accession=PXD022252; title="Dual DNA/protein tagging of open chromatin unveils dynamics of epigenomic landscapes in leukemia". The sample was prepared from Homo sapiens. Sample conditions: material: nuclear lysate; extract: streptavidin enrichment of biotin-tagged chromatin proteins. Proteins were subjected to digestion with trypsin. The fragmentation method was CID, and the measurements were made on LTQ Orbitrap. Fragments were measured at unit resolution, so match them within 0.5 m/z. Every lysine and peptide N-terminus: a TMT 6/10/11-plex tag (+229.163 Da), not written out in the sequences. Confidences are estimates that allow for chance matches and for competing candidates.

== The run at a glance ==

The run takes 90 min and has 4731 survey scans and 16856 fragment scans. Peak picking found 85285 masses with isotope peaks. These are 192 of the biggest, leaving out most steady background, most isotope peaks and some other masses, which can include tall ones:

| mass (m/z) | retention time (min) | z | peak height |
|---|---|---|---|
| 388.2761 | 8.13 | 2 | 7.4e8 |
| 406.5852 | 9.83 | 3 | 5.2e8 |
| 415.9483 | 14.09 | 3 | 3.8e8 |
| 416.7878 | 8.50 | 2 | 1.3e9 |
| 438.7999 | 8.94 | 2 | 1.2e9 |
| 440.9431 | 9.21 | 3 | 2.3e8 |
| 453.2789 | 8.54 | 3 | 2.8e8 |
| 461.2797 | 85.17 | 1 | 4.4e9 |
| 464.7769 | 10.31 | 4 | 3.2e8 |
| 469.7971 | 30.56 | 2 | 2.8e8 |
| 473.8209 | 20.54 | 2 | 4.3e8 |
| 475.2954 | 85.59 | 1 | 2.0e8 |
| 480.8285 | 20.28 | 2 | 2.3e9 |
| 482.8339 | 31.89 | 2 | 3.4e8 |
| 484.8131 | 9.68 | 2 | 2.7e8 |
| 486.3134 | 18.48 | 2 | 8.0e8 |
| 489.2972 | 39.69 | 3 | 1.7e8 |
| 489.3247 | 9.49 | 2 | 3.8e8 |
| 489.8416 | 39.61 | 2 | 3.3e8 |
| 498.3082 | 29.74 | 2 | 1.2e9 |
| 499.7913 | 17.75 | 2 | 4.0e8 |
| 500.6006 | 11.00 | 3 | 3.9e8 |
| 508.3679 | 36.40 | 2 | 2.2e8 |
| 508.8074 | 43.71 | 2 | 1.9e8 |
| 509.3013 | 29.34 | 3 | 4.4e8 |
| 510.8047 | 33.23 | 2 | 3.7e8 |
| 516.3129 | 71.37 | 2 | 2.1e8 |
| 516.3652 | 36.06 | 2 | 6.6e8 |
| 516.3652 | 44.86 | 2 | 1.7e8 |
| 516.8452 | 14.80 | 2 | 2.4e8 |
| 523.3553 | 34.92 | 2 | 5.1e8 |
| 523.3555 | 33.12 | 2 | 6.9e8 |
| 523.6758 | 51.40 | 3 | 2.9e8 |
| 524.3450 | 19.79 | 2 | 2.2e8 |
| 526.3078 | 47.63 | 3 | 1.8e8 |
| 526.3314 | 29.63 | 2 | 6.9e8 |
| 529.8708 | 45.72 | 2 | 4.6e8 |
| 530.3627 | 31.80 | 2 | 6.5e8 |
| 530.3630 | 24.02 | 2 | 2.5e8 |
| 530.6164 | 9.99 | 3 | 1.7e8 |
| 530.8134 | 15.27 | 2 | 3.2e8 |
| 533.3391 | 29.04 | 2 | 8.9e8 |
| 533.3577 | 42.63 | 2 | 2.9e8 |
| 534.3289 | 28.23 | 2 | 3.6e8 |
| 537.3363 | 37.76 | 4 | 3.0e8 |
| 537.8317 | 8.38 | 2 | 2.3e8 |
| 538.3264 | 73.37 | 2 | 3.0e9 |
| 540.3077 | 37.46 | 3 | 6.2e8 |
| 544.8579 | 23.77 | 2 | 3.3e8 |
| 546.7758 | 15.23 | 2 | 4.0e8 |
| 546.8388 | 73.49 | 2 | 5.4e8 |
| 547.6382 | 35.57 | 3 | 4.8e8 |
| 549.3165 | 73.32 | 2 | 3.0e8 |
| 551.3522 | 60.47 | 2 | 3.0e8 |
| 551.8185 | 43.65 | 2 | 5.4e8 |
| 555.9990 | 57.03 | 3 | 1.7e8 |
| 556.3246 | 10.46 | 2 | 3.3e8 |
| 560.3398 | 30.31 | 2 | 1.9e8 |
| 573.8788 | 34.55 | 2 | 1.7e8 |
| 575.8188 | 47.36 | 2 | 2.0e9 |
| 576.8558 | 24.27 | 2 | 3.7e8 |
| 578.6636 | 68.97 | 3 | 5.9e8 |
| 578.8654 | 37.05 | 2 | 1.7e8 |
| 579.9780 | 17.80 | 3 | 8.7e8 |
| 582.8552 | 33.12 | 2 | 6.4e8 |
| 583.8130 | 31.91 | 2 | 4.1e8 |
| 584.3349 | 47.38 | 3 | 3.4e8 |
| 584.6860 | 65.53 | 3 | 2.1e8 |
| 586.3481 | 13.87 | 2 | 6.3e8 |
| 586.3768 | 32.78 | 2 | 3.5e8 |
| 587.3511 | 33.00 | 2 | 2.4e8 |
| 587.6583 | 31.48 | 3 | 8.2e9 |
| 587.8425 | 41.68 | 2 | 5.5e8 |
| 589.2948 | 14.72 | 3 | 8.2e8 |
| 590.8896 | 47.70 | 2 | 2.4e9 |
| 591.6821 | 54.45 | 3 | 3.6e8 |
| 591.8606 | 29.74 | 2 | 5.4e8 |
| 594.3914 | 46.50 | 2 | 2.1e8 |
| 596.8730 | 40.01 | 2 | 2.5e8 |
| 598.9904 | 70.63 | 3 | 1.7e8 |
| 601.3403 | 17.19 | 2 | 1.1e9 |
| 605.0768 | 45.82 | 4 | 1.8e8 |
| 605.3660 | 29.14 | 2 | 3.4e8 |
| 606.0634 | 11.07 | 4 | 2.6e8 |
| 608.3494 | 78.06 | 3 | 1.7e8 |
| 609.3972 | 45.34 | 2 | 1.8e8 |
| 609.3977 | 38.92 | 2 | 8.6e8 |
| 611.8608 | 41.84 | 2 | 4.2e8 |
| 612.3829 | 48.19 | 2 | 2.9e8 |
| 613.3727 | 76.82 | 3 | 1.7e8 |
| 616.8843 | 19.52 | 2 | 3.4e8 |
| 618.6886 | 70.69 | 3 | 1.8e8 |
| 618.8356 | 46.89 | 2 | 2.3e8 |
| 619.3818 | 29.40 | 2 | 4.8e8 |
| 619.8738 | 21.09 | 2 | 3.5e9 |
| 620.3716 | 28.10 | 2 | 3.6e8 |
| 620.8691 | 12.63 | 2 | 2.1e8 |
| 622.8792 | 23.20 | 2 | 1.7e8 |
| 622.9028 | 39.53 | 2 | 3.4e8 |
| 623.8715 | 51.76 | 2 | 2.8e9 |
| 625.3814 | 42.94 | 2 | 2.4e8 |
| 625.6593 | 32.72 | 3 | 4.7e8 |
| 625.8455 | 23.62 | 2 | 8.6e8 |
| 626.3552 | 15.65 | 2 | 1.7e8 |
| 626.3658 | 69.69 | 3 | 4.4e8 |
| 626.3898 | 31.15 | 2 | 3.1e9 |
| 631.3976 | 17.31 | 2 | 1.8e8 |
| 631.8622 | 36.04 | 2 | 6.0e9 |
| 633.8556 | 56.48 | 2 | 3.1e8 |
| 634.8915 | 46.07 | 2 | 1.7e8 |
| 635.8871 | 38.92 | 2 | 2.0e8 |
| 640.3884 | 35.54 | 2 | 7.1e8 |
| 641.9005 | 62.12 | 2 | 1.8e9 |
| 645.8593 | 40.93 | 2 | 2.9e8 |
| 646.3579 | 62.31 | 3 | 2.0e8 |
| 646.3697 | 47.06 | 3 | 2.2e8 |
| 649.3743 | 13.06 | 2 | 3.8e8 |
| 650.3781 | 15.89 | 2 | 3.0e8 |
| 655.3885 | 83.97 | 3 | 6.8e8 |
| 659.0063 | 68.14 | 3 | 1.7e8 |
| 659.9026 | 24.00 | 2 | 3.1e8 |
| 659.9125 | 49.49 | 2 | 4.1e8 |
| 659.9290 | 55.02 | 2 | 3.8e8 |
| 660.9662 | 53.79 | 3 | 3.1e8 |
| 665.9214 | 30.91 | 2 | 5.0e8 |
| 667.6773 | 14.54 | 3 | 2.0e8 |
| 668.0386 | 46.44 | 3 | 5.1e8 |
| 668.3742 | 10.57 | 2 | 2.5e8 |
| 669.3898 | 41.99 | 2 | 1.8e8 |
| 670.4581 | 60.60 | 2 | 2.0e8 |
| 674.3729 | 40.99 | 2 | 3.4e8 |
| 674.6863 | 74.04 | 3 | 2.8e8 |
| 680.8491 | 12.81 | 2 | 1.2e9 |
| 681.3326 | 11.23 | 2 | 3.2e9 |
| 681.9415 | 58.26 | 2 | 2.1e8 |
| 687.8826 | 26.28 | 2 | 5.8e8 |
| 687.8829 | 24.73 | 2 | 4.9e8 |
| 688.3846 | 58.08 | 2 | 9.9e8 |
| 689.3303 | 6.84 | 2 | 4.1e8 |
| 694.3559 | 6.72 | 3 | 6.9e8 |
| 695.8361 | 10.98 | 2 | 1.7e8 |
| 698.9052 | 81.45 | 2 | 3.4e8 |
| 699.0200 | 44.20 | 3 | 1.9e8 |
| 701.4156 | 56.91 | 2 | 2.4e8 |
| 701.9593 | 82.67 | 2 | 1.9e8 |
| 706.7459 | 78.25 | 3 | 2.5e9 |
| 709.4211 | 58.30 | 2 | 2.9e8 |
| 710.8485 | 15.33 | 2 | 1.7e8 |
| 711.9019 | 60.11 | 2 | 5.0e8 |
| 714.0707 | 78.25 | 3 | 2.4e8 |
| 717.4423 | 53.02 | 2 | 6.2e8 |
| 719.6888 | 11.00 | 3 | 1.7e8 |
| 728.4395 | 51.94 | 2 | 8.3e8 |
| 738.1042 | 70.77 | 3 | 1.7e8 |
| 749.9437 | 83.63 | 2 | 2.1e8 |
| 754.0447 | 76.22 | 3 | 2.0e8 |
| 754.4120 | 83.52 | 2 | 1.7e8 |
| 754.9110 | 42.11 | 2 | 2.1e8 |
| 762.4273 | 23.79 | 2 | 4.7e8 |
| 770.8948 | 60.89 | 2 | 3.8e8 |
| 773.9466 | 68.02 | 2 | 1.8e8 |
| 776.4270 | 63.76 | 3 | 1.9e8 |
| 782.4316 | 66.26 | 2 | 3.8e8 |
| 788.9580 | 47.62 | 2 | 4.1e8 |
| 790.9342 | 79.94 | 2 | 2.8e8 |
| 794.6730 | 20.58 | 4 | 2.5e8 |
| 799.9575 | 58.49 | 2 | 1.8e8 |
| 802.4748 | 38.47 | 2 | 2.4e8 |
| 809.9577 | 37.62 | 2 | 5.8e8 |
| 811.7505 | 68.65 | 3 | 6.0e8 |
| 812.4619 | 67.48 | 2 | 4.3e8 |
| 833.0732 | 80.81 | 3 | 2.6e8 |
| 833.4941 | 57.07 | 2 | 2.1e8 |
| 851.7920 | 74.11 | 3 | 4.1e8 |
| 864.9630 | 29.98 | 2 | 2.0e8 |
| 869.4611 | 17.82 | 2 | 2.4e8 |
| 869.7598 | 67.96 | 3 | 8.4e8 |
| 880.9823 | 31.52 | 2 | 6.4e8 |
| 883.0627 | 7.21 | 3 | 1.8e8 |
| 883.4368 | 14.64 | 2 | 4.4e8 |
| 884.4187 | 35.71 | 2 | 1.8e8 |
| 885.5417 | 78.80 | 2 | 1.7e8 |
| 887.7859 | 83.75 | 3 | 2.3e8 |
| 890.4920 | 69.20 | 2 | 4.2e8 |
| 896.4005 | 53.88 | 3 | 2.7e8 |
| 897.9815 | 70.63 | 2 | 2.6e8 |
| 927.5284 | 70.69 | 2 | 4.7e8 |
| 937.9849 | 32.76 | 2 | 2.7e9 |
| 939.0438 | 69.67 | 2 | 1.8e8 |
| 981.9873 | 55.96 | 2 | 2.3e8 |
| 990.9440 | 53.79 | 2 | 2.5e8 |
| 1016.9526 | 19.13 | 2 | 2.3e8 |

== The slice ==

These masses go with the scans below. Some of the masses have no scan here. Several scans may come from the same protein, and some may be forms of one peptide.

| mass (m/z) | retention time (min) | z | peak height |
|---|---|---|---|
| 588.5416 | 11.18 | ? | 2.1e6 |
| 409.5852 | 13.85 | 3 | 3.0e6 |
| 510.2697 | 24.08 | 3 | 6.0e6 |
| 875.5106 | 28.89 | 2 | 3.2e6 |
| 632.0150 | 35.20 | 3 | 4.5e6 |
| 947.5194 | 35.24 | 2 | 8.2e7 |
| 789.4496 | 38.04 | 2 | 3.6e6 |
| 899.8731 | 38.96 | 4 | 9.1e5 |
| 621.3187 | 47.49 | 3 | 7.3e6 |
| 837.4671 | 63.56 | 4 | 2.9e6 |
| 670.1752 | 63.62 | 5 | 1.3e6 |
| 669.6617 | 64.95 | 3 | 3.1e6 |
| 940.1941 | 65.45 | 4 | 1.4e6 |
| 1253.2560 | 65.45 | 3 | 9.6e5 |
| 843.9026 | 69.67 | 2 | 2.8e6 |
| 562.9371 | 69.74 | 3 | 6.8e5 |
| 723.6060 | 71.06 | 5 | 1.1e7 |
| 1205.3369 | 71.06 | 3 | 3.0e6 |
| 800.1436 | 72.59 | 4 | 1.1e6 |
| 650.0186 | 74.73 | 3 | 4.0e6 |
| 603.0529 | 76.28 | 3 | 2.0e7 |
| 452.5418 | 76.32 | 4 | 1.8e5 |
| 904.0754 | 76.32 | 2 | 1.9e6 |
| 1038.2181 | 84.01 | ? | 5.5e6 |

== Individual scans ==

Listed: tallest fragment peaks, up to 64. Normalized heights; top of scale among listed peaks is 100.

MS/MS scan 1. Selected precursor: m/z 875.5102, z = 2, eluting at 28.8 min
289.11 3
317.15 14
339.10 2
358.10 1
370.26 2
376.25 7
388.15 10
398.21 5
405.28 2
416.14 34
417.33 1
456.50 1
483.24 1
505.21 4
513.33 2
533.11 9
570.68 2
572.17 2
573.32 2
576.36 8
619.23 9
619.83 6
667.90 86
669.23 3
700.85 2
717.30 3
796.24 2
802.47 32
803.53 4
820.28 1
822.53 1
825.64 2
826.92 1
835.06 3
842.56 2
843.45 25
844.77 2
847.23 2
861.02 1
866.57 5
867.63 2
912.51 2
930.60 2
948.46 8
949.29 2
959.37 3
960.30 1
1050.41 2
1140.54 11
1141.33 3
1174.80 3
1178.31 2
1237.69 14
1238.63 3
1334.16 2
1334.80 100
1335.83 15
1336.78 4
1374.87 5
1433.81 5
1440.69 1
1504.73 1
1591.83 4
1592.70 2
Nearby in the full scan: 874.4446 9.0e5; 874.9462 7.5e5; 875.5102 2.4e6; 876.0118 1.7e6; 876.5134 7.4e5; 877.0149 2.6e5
Candidate peptides:
1. SVPPPIQPEAEK [99%]
Protein: Protein PRRC2C (PRRC2C, Q9Y520)
Annotated peaks: [(1334.80, "y10"), (667.90, "y10++"), (416.14, "b2"), (802.47, "y5"), (1335.83, "y10 isotope"), (317.15, "b1"), (1237.69, "y9"), (1140.54, "y8"), (388.15, "a2"), (619.23, "y9++"), (948.46, "b7"), (576.36, "y3"), (376.25, "y1"), (866.57, "parent-H2O++"), (398.21, "b2-H2O"), (1374.87, "b11"), (1433.81, "y11"), (505.21, "y2"), (803.53, "y5 isotope"), (1174.80, "b9"), (1238.63, "y9 isotope"), (289.11, "a1"), (912.51, "y6-H2O"), (949.29, "b7 isotope"), (417.33, "b2 isotope")]

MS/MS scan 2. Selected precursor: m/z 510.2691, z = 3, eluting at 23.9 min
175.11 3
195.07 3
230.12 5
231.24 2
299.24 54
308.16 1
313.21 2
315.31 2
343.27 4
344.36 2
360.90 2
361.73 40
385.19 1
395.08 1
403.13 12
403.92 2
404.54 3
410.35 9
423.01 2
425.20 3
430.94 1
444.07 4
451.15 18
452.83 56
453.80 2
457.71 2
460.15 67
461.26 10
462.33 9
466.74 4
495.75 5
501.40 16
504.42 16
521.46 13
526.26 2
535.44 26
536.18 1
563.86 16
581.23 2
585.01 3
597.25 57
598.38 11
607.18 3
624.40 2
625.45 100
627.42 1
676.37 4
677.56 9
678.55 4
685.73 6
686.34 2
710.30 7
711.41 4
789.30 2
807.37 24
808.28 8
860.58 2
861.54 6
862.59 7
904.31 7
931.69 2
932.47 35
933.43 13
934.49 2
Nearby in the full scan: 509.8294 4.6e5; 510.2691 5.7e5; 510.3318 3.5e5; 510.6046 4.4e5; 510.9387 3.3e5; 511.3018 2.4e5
Candidate peptides:
1. MTYPPLHGPMR [99%]
Protein: Protein PRRC2C (PRRC2C, Q9Y520)
Annotated peaks: [(625.45, "b3"), (460.15, "y4"), (597.25, "y5 or a3"), (452.83, "y8++"), (299.24, "y5++"), (361.73, "b4++"), (932.47, "b6"), (535.44, "b7++"), (807.37, "y7"), (563.86, "b8++"), (504.42, "parent-H2O+++"), (933.43, "b6 isotope"), (403.13, "y3"), (461.26, "y4 isotope"), (677.56, "b10++"), (410.35, "b5++"), (808.28, "y7 isotope"), (710.30, "y6"), (711.41, "y6 isotope"), (466.74, "b6++"), (175.11, "y1"), (607.18, "b3-H2O")]

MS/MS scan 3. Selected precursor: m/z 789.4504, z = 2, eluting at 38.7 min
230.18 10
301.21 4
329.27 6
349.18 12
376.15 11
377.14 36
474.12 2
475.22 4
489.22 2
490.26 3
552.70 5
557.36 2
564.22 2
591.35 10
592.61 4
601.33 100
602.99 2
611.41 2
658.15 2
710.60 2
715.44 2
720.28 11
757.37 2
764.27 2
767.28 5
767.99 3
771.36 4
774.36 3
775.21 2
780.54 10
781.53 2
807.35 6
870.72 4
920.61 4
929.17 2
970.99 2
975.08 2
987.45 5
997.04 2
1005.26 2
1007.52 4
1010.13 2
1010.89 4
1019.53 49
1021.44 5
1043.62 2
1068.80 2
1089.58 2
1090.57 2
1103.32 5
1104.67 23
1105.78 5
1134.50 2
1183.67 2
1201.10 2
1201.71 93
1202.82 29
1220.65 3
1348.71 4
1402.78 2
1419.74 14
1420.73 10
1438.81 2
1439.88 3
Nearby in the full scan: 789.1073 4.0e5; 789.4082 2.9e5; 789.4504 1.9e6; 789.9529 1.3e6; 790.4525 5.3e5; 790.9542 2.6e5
Candidate peptides:
1. FPPSLSETNK [99%]
Protein: Protein PRRC2C (PRRC2C, Q9Y520)
Annotated peaks: [(601.33, "y9++"), (1201.71, "y9"), (377.14, "b1"), (1202.82, "y9 isotope"), (1104.67, "y8"), (349.18, "a1"), (720.28, "y4"), (376.15, "y1"), (780.54, "parent-H2O++"), (591.35, "y3"), (807.35, "y5"), (987.45, "b7"), (552.70, "y8++"), (1105.78, "y8 isotope"), (771.36, "b5"), (1007.52, "y7"), (490.26, "y2"), (1183.67, "y9-H2O"), (474.12, "b2"), (658.15, "b4")]

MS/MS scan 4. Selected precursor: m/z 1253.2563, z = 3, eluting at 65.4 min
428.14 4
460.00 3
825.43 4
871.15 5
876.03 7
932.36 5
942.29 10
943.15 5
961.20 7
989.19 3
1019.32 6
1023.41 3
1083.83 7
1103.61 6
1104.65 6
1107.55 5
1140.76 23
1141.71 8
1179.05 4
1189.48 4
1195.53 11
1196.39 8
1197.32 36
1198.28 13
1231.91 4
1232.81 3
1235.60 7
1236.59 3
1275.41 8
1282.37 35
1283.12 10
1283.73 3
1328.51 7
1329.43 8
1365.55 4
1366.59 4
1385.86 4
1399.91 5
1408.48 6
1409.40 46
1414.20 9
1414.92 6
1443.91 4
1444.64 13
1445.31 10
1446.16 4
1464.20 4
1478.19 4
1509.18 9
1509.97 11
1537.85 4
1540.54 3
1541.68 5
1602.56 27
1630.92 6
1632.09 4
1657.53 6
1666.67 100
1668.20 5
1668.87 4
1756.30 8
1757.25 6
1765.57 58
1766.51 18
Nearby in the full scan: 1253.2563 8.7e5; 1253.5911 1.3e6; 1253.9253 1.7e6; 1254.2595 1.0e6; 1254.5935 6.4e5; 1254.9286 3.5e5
Candidate peptides:
1. DDQGSTVGNGDQHPLGLDEDLLGPGVAEGEGAPTPN [90%]
Protein: Phosphatidylserine synthase 2 (PTDSS2, Q9BVG9)
Annotated peaks: [(1197.32, "b21++"), (1282.37, "b23++"), (1140.76, "b20++"), (1444.64, "b27++"), (1195.53, "y13"), (942.29, "y10"), (1509.18, "b28++"), (1196.39, "y13 isotope"), (1275.41, "b11"), (1756.30, "b34-NH3++ or b34-H2O++"), (876.03, "b15++"), (1408.48, "b26++"), (1103.61, "b9"), (871.15, "y9"), (943.15, "y10 isotope"), (932.36, "b7"), (1366.59, "y15 isotope"), (428.14, "y4"), (1365.55, "y15"), (1023.41, "y11-H2O"), (1540.54, "b13"), (989.19, "b8"), (460.00, "b2")]

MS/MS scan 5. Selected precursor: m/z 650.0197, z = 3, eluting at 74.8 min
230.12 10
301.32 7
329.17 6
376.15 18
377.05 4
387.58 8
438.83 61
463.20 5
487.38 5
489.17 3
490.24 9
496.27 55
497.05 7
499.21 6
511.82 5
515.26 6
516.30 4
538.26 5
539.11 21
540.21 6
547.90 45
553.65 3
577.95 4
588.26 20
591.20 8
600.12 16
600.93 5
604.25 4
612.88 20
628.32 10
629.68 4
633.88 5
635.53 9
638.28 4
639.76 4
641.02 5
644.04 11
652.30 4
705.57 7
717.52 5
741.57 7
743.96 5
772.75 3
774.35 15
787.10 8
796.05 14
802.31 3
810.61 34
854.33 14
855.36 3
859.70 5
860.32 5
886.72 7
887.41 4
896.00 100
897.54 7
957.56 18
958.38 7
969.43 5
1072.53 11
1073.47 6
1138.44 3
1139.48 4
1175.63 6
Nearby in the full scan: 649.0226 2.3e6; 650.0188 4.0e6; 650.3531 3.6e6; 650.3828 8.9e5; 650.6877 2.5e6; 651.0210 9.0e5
Candidate peptides:
1. VWILTDDSDIYK, carrying a sodium ion in place of a proton (+21.982 Da) at an undetermined site [90%]
Protein: WD repeat-containing protein 75 (WDR75, Q8IWA0)
Annotated peaks: [(496.27, "y6++"), (547.90, "b7++"), (810.61, "y11++"), (376.15, "y1"), (957.56, "b6"), (854.33, "y5"), (644.04, "parent-H2O+++"), (628.32, "b3"), (787.10, "b11++"), (591.20, "b8++"), (958.38, "b6 isotope"), (515.26, "b2"), (329.17, "b1"), (604.25, "y8++"), (652.30, "y3"), (377.05, "y1 isotope"), (855.36, "y5 isotope"), (553.65, "y7++")]

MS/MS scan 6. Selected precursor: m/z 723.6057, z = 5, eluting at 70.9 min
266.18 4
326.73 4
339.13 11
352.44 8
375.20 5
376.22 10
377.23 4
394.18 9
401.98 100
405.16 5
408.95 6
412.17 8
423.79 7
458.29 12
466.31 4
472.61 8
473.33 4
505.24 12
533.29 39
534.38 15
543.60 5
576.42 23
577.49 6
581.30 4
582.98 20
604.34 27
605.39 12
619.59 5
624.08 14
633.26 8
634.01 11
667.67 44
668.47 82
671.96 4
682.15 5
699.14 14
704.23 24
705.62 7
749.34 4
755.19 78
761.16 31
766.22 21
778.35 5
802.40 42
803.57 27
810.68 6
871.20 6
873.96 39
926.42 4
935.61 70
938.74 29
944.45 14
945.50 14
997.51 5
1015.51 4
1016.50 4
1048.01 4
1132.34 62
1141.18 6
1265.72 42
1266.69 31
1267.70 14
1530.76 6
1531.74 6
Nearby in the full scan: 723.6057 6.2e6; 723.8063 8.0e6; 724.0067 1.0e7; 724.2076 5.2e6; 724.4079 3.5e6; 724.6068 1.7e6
Compared with scan 1, the neutral mass is about 1863.99 Da heavier. Recurring here: that scan's y1, y2, y3, y5 and y9++.
Candidate peptides:
1. DLPPPPPPPQPPAPIQPQSVPPPIQPEAEK [90%]
Protein: Protein PRRC2C (PRRC2C, Q9Y520)
Annotated peaks: [(401.98, "y5++"), (1265.72, "b10"), (802.40, "y5"), (873.96, "y14++"), (761.16, "y12++"), (1266.69, "b10 isotope"), (803.57, "y5 isotope"), (576.42, "y3"), (766.22, "b13++"), (505.24, "y2"), (458.29, "b2"), (376.22, "y1"), (871.20, "b15++"), (1530.76, "b13"), (1531.74, "b13 isotope"), (577.49, "y3 isotope"), (619.59, "y9++"), (749.34, "b5"), (377.23, "y1 isotope")]

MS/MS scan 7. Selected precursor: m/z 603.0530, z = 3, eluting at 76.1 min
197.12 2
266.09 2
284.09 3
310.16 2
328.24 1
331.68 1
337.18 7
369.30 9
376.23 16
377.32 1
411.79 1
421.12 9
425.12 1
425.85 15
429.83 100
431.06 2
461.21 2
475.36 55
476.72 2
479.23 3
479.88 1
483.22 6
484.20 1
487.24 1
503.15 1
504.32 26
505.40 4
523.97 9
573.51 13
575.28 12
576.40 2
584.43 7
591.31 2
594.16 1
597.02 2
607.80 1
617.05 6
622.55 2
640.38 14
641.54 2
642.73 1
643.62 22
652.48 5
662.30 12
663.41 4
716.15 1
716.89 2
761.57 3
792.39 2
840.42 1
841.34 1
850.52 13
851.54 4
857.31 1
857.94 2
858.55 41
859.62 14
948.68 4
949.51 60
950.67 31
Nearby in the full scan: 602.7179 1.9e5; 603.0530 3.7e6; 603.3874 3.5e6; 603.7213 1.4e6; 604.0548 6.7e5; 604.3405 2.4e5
Candidate peptides:
1. LPSIPLVPVSAQK [99%]
Protein: Mitochondrial import receptor subunit TOM34 (TOMM34, Q15785)
Annotated peaks: [(429.83, "y6++"), (949.51, "b7"), (475.36, "b7++"), (858.55, "y6"), (950.67, "b7 isotope"), (504.32, "y2"), (643.62, "b11-H2O++"), (376.23, "y1"), (425.85, "b6++"), (640.38, "b4"), (859.62, "y6 isotope"), (573.51, "b9++"), (850.52, "b6"), (662.30, "y4"), (575.28, "y3"), (523.97, "b8++"), (369.30, "b5++"), (584.43, "y9++"), (617.05, "b10++"), (652.48, "b11++"), (505.40, "y2 isotope"), (663.41, "y4 isotope"), (851.54, "b6 isotope"), (479.23, "y7++"), (761.57, "y5"), (641.54, "b4 isotope"), (576.40, "y3 isotope"), (377.32, "y1 isotope")]

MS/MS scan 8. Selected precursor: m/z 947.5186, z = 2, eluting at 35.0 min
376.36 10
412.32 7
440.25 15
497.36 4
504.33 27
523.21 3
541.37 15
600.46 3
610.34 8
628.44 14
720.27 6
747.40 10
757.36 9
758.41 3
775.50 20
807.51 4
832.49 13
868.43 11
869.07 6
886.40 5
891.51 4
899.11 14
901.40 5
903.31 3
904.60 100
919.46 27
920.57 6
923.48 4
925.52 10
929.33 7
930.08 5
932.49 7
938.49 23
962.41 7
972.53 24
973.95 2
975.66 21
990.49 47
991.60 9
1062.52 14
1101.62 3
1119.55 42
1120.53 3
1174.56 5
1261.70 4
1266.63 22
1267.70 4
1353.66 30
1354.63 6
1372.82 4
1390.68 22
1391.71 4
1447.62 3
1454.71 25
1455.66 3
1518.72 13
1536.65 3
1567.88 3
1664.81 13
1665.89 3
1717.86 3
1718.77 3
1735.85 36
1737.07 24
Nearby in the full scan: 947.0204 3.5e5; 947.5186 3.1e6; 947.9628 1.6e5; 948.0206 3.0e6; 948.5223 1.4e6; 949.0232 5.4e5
Candidate peptides:
1. PLTSFGSAPSSEGAK [99%]
Protein: Protein PRRC2C (PRRC2C, Q9Y520)
Annotated peaks: [(904.60, "y7"), (990.49, "b8"), (1119.55, "y10"), (1353.66, "y12"), (919.46, "b7"), (504.33, "y3"), (1454.71, "y13"), (972.53, "b8-H2O"), (938.49, "parent-H2O++"), (1390.68, "b12"), (1266.63, "y11"), (975.66, "y8"), (775.50, "b5"), (541.37, "b3"), (440.25, "b2"), (1062.52, "y9"), (628.44, "b4"), (832.49, "b6"), (1518.72, "b14"), (376.36, "y1"), (747.40, "a5"), (757.36, "b5-H2O"), (991.60, "b8 isotope"), (610.34, "b4-H2O"), (412.32, "a2"), (920.57, "b7 isotope"), (720.27, "y5"), (1354.63, "y12 isotope"), (901.40, "b7-H2O"), (886.40, "y7-H2O"), (1174.56, "b10"), (891.51, "a7"), (1391.71, "b12 isotope"), (1267.70, "y11 isotope"), (807.51, "y6"), (1261.70, "b11"), (1120.53, "y10 isotope"), (1447.62, "b13"), (1101.62, "y10-H2O"), (1455.66, "y13 isotope"), (600.46, "a4"), (1567.88, "y14")]

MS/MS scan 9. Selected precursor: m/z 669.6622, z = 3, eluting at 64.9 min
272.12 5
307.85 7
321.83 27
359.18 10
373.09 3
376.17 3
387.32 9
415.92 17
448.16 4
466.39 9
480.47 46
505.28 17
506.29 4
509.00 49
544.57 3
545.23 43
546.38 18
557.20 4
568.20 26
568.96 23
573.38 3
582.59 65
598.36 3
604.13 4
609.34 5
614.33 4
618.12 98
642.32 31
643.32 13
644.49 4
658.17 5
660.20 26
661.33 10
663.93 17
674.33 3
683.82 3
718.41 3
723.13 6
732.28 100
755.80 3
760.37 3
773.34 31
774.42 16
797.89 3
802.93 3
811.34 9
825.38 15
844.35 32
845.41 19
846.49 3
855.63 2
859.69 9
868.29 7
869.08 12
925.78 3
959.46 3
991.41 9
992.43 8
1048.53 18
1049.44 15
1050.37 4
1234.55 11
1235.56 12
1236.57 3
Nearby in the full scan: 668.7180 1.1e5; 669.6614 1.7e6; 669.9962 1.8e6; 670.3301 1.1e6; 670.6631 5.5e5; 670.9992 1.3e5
Candidate peptides:
1. FAGHMGEGFALDWSPR [99%]
Protein: Glutamate-rich WD repeat-containing protein 1 (GRWD1, Q9BQ67)
Annotated peaks: [(732.28, "b12++"), (618.12, "y11++ or b10++"), (582.59, "b9++"), (509.00, "b8++"), (480.47, "b7++"), (545.23, "y4"), (844.35, "y7"), (773.34, "y6 or b5"), (642.32, "b4"), (321.83, "b4++"), (660.20, "y5"), (845.41, "y7 isotope"), (546.38, "y4 isotope"), (1048.53, "y9"), (505.28, "b3"), (663.93, "parent-H2O+++"), (415.92, "b6++"), (1049.44, "y9 isotope"), (825.38, "b13++"), (643.32, "b4 isotope"), (1234.55, "y11 or b10"), (661.33, "y5 isotope"), (359.18, "y3"), (991.41, "y8"), (387.32, "b5++ or y6++"), (868.29, "b14++"), (272.12, "y2"), (506.29, "b3 isotope"), (448.16, "b2"), (614.33, "a4"), (573.38, "b9-H2O++"), (959.46, "b7")]

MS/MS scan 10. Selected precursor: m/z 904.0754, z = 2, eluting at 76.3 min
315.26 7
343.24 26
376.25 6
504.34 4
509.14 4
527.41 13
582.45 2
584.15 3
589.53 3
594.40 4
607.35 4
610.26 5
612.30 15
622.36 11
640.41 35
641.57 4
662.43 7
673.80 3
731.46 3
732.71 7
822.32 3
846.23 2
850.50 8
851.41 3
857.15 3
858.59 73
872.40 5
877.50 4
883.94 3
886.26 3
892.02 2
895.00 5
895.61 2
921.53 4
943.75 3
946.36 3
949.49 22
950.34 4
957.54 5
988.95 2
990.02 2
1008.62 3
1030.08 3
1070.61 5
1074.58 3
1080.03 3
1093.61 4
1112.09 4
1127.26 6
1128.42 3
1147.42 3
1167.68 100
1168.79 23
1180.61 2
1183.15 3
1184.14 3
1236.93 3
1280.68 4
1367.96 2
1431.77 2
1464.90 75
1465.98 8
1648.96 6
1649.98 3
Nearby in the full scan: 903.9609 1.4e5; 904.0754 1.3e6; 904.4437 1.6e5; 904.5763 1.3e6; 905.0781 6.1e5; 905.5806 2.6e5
Same neutral mass as scan 7, at another charge and at about the same time. Shared peaks include that scan's b4, b6, b7, y1, y2, y4 and y6.
Candidate peptides:
1. LPSIPLVPVSAQK [99%]
Protein: Mitochondrial import receptor subunit TOM34 (TOMM34, Q15785)
Annotated peaks: [(1167.68, "y9"), (1464.90, "y12"), (858.59, "y6"), (640.41, "b4"), (343.24, "b1"), (1168.79, "y9 isotope"), (949.49, "b7"), (612.30, "a4"), (527.41, "b3"), (622.36, "b4-H2O"), (1465.98, "y12 isotope"), (850.50, "b6"), (315.26, "a1"), (662.43, "y4"), (376.25, "y1"), (895.00, "parent-H2O++"), (1070.61, "y8"), (957.54, "y7"), (950.34, "b7 isotope"), (504.34, "y2"), (641.57, "b4 isotope"), (851.41, "b6 isotope"), (1367.96, "y11"), (1431.77, "b12")]

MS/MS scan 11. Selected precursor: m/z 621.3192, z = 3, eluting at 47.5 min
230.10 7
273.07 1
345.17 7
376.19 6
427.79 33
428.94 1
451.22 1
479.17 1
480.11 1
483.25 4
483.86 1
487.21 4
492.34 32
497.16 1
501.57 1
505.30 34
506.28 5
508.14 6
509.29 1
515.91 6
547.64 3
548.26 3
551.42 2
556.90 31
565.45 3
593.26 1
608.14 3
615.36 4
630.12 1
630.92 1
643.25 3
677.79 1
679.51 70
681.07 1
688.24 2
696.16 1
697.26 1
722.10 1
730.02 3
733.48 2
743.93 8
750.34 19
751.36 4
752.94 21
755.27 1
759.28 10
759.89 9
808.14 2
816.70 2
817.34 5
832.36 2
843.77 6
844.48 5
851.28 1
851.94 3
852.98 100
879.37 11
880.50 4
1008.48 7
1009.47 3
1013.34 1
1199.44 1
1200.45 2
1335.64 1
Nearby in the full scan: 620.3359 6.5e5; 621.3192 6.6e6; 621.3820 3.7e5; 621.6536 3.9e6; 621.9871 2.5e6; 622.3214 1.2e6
Candidate peptides:
1. DYIEEEVIDEK + a sodium ion in place of a proton (+21.982 Da) (site open) [90%]
Protein: Rab3 GTPase-activating protein catalytic subunit (RAB3GAP1, Q15042)
Annotated peaks: [(679.51, "b9++"), (505.30, "y2"), (492.34, "y6++"), (556.90, "y7++"), (750.34, "b4"), (879.37, "b5"), (759.28, "y10++"), (743.93, "b10++"), (345.17, "b1"), (515.91, "b6++"), (376.19, "y1"), (508.14, "b2"), (506.28, "y2 isotope"), (483.25, "y6-H2O++"), (751.36, "b4 isotope"), (615.36, "parent-H2O+++"), (487.21, "y2-H2O"), (880.50, "b5 isotope"), (565.45, "b7++"), (509.29, "b2 isotope")]

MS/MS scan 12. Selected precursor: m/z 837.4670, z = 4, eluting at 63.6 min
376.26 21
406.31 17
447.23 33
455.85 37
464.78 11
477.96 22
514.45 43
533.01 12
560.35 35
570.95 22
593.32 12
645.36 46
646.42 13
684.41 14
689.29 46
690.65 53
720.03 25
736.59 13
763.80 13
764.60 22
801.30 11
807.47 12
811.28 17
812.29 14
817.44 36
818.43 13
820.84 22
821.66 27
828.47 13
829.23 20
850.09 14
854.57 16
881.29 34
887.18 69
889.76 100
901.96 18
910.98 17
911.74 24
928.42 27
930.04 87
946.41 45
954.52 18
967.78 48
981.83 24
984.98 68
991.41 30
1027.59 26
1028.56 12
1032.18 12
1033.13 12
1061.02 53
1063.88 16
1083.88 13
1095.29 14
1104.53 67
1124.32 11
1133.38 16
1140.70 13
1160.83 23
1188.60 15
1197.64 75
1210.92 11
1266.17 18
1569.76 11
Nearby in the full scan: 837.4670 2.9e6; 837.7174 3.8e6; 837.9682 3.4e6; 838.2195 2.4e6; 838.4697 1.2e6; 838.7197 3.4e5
Candidate peptides:
1. SLSQPSVVLSGTAIHNFPTVQHQELAK [99%]
Protein: Protein PRRC2C (PRRC2C, Q9Y520)
Annotated peaks: [(889.76, "y13++"), (930.04, "b24+++"), (1197.64, "b21++"), (984.98, "b17++"), (1104.53, "y18++"), (1061.02, "y17++"), (967.78, "b25+++"), (645.36, "b4"), (689.29, "y4"), (946.41, "y14++"), (514.45, "b8++"), (817.44, "y5"), (560.35, "y3"), (447.23, "y2"), (991.41, "b26+++"), (928.42, "b7"), (1027.59, "b8"), (720.03, "b13-H2O++"), (981.83, "y15++"), (1160.83, "y19++"), (477.96, "y6++"), (570.95, "b9++"), (376.26, "y1"), (954.52, "y6"), (1266.17, "b22++"), (901.96, "b16-H2O++"), (910.98, "b16++"), (1133.38, "b20++"), (1188.60, "b21-NH3++ or b21-H2O++"), (1140.70, "b9"), (736.59, "y18+++"), (818.43, "y5 isotope"), (1083.88, "b19++"), (646.42, "b4 isotope"), (1033.13, "b18++"), (1032.18, "y16++"), (593.32, "y13+++"), (1028.56, "b8 isotope"), (1569.76, "b14"), (1124.32, "b20-H2O++")]

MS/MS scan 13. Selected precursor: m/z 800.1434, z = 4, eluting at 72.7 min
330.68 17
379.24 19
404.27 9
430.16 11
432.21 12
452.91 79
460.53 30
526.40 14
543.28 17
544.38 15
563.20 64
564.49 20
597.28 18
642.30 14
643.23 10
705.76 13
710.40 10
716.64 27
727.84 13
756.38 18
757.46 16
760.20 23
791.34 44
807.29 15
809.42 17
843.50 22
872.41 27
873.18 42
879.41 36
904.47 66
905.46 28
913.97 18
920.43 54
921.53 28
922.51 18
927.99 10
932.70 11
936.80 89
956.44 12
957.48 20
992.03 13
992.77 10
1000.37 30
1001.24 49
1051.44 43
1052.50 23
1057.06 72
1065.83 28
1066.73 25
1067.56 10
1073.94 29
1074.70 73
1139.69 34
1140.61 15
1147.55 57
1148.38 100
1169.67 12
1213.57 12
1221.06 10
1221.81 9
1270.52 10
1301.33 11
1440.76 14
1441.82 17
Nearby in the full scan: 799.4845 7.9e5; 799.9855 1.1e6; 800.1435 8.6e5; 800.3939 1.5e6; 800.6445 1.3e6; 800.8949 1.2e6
Relative to scan 2, the neutral mass is about 1668.76 Da heavier. The peaks in common include that scan's y6, y7 and y8++. Moved by the same mass, divided by the ion's charge: scan 2's b6++ to 1301.33 (b19++ here).
Candidate peptides:
1. AMMPPYMFQQYPR[Dimethyl]MTYPPLHGPMR [80%]
Protein: Protein PRRC2C (PRRC2C, Q9Y520), if the peptide is right
Annotated peaks: [(936.80, "y15++"), (452.91, "y8++"), (1057.06, "b15-H2O++"), (904.47, "y8"), (563.20, "b3"), (1147.55, "b16++"), (920.43, "b6"), (791.34, "y13++"), (1051.44, "b7"), (879.41, "y21+++"), (1139.69, "y18++"), (1000.37, "y16++"), (1073.94, "y17++"), (905.46, "y8 isotope"), (921.53, "b6 isotope"), (872.41, "y14++"), (716.64, "y17+++"), (760.20, "y18+++"), (1052.50, "b7 isotope"), (597.28, "y5"), (807.29, "y7"), (642.30, "b4-H2O"), (432.21, "b2"), (1301.33, "b19++"), (932.70, "b21+++"), (1221.06, "y19++"), (1067.56, "y9"), (710.40, "y6"), (404.27, "a2 or y7++")]

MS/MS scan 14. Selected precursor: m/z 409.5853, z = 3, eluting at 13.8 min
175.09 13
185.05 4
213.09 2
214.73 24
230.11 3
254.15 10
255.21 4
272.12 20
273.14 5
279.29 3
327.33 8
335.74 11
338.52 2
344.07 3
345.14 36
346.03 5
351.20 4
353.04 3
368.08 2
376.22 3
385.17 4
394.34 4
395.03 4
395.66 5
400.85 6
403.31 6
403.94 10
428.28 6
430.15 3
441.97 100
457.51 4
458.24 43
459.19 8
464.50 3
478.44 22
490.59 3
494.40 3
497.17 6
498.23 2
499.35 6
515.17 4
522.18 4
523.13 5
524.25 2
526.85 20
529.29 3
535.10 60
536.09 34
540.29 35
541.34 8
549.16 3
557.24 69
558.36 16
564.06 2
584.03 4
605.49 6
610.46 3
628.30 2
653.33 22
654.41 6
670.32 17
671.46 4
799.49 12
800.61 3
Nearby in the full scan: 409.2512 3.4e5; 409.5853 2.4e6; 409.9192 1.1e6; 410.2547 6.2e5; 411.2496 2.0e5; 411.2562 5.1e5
Candidate peptides:
1. DLVIERPR [99%]
Protein: Protein PRRC2C (PRRC2C, Q9Y520)
Annotated peaks: [(441.97, "y7++"), (557.24, "y4"), (458.24, "b2"), (345.14, "b1"), (214.73, "y3++"), (478.44, "b6++"), (653.33, "y5-NH3"), (272.12, "y2"), (526.85, "b7++"), (670.32, "y5 or b4"), (558.36, "y4 isotope"), (175.09, "y1"), (799.49, "b5"), (335.74, "y5++ or b4++"), (254.15, "y2-H2O"), (459.19, "b2 isotope"), (428.28, "y3"), (654.41, "y5-NH3 isotope"), (385.17, "y6++"), (800.61, "b5 isotope"), (529.29, "a3")]

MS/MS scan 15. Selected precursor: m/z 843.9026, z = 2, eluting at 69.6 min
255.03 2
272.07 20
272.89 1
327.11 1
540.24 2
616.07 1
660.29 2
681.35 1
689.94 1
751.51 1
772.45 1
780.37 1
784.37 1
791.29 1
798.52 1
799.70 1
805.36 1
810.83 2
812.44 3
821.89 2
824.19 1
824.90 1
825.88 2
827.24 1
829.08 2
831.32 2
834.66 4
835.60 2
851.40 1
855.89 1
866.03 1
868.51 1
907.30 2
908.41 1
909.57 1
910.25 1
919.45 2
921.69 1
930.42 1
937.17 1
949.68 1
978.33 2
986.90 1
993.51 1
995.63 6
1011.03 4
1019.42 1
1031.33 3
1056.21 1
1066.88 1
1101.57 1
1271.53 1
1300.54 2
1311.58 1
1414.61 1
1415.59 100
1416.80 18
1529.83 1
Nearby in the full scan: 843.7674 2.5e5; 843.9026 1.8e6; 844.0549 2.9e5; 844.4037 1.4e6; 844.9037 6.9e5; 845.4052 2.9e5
Candidate peptides:
1. WLMMQSYMDPR [99%]
Protein: Protein PRRC2C (PRRC2C, Q9Y520)
Annotated peaks: [(1415.59, "b9"), (272.07, "y2"), (834.66, "parent-H2O++"), (919.45, "b5")]

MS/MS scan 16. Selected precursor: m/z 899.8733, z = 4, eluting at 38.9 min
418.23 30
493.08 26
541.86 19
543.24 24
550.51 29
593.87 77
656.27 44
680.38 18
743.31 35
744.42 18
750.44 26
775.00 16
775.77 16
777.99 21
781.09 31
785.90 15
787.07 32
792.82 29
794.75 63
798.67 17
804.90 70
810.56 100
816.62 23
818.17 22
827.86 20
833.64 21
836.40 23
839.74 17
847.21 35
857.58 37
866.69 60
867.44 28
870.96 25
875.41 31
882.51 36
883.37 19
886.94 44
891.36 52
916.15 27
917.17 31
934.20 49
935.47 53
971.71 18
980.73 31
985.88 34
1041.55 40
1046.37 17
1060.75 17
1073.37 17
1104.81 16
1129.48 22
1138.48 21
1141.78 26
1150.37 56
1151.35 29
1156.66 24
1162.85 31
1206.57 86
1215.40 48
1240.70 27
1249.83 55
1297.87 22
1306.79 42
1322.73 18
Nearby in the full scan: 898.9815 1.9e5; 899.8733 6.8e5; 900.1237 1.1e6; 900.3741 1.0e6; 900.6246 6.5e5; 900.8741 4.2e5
Candidate peptides:
1. TPDLSNQNSSDQANEEWETASESS[Phospho]DFNER [75%]
2. TPDLSNQNSSDQANEEWETASES[Phospho]SDFNER [20%]
Localization is not certain.
Protein: Protein PRRC2C (PRRC2C, Q9Y520)
Annotated peaks (top candidate): [(1150.37, "y9"), (1249.83, "y21++"), (934.20, "y7"), (656.27, "b4"), (1306.79, "y22++"), (743.31, "b5"), (847.21, "y6"), (1162.85, "y19++"), (980.73, "b16++"), (875.41, "parent-H3PO4++++"), (418.23, "y3"), (1151.35, "y9 isotope"), (916.15, "b15++ or y7-H2O"), (543.24, "b3"), (1138.48, "b18++"), (744.42, "b5 isotope"), (1073.37, "b17++"), (1104.81, "y18++")]

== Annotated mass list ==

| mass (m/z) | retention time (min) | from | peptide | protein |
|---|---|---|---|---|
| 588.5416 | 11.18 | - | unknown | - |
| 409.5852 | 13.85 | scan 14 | DLVIERPR | PRRC2C |
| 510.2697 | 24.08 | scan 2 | MTYPPLHGPMR | PRRC2C |
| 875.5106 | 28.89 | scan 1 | SVPPPIQPEAEK | PRRC2C |
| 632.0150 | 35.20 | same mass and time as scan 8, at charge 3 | PLTSFGSAPSSEGAK | PRRC2C |
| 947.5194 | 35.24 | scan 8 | PLTSFGSAPSSEGAK | PRRC2C |
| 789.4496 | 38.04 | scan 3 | FPPSLSETNK | PRRC2C |
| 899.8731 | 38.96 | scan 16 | TPDLSNQNSSDQANEEWETASESS[Phospho]DFNER (site uncertain) | PRRC2C |
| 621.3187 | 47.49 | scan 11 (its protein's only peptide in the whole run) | DYIEEEVIDEK plus a sodium ion in place of a proton (+21.982 Da), site not determined | RAB3GAP1 (rests on one peptide) |
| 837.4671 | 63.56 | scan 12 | SLSQPSVVLSGTAIHNFPTVQHQELAK | PRRC2C |
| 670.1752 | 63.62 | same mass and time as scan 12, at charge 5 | SLSQPSVVLSGTAIHNFPTVQHQELAK | PRRC2C |
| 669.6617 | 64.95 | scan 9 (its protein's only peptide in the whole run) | FAGHMGEGFALDWSPR | GRWD1 (rests on one peptide) |
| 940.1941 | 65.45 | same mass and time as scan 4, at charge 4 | DDQGSTVGNGDQHPLGLDEDLLGPGVAEGEGAPTPN | PTDSS2 |
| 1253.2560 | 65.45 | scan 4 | DDQGSTVGNGDQHPLGLDEDLLGPGVAEGEGAPTPN | PTDSS2 |
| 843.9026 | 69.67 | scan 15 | WLMMQSYMDPR | PRRC2C |
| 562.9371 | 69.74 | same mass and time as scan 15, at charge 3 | WLMMQSYMDPR | PRRC2C |
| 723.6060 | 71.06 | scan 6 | DLPPPPPPPQPPAPIQPQSVPPPIQPEAEK | PRRC2C |
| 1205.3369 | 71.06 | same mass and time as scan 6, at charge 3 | DLPPPPPPPQPPAPIQPQSVPPPIQPEAEK | PRRC2C |
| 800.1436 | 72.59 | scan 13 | AMMPPYMFQQYPR[Dimethyl]MTYPPLHGPMR (uncertain) | PRRC2C, if the peptide is right |
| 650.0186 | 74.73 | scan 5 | VWILTDDSDIYK with a sodium ion in place of a proton (+21.982 Da) (unlocalised) | WDR75 |
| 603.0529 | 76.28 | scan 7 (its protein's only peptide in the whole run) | LPSIPLVPVSAQK | TOMM34 (rests on one peptide) |
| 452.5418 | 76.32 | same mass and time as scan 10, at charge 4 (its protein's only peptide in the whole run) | LPSIPLVPVSAQK | TOMM34 (rests on one peptide) |
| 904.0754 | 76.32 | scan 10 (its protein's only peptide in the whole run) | LPSIPLVPVSAQK | TOMM34 (rests on one peptide) |
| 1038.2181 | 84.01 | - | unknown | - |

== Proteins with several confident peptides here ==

- Scans 1, 2, 3, 6, 8, 12, 14, 15 and 16: 9 peptides of Protein PRRC2C (PRRC2C, Q9Y520). These scans cover residues 256-276, 737-747, 1057-1086, 1145-1152, 1480-1508, 2026-2040 and 2477-2503 of its 2896 residues. Scan 13 may belong here too.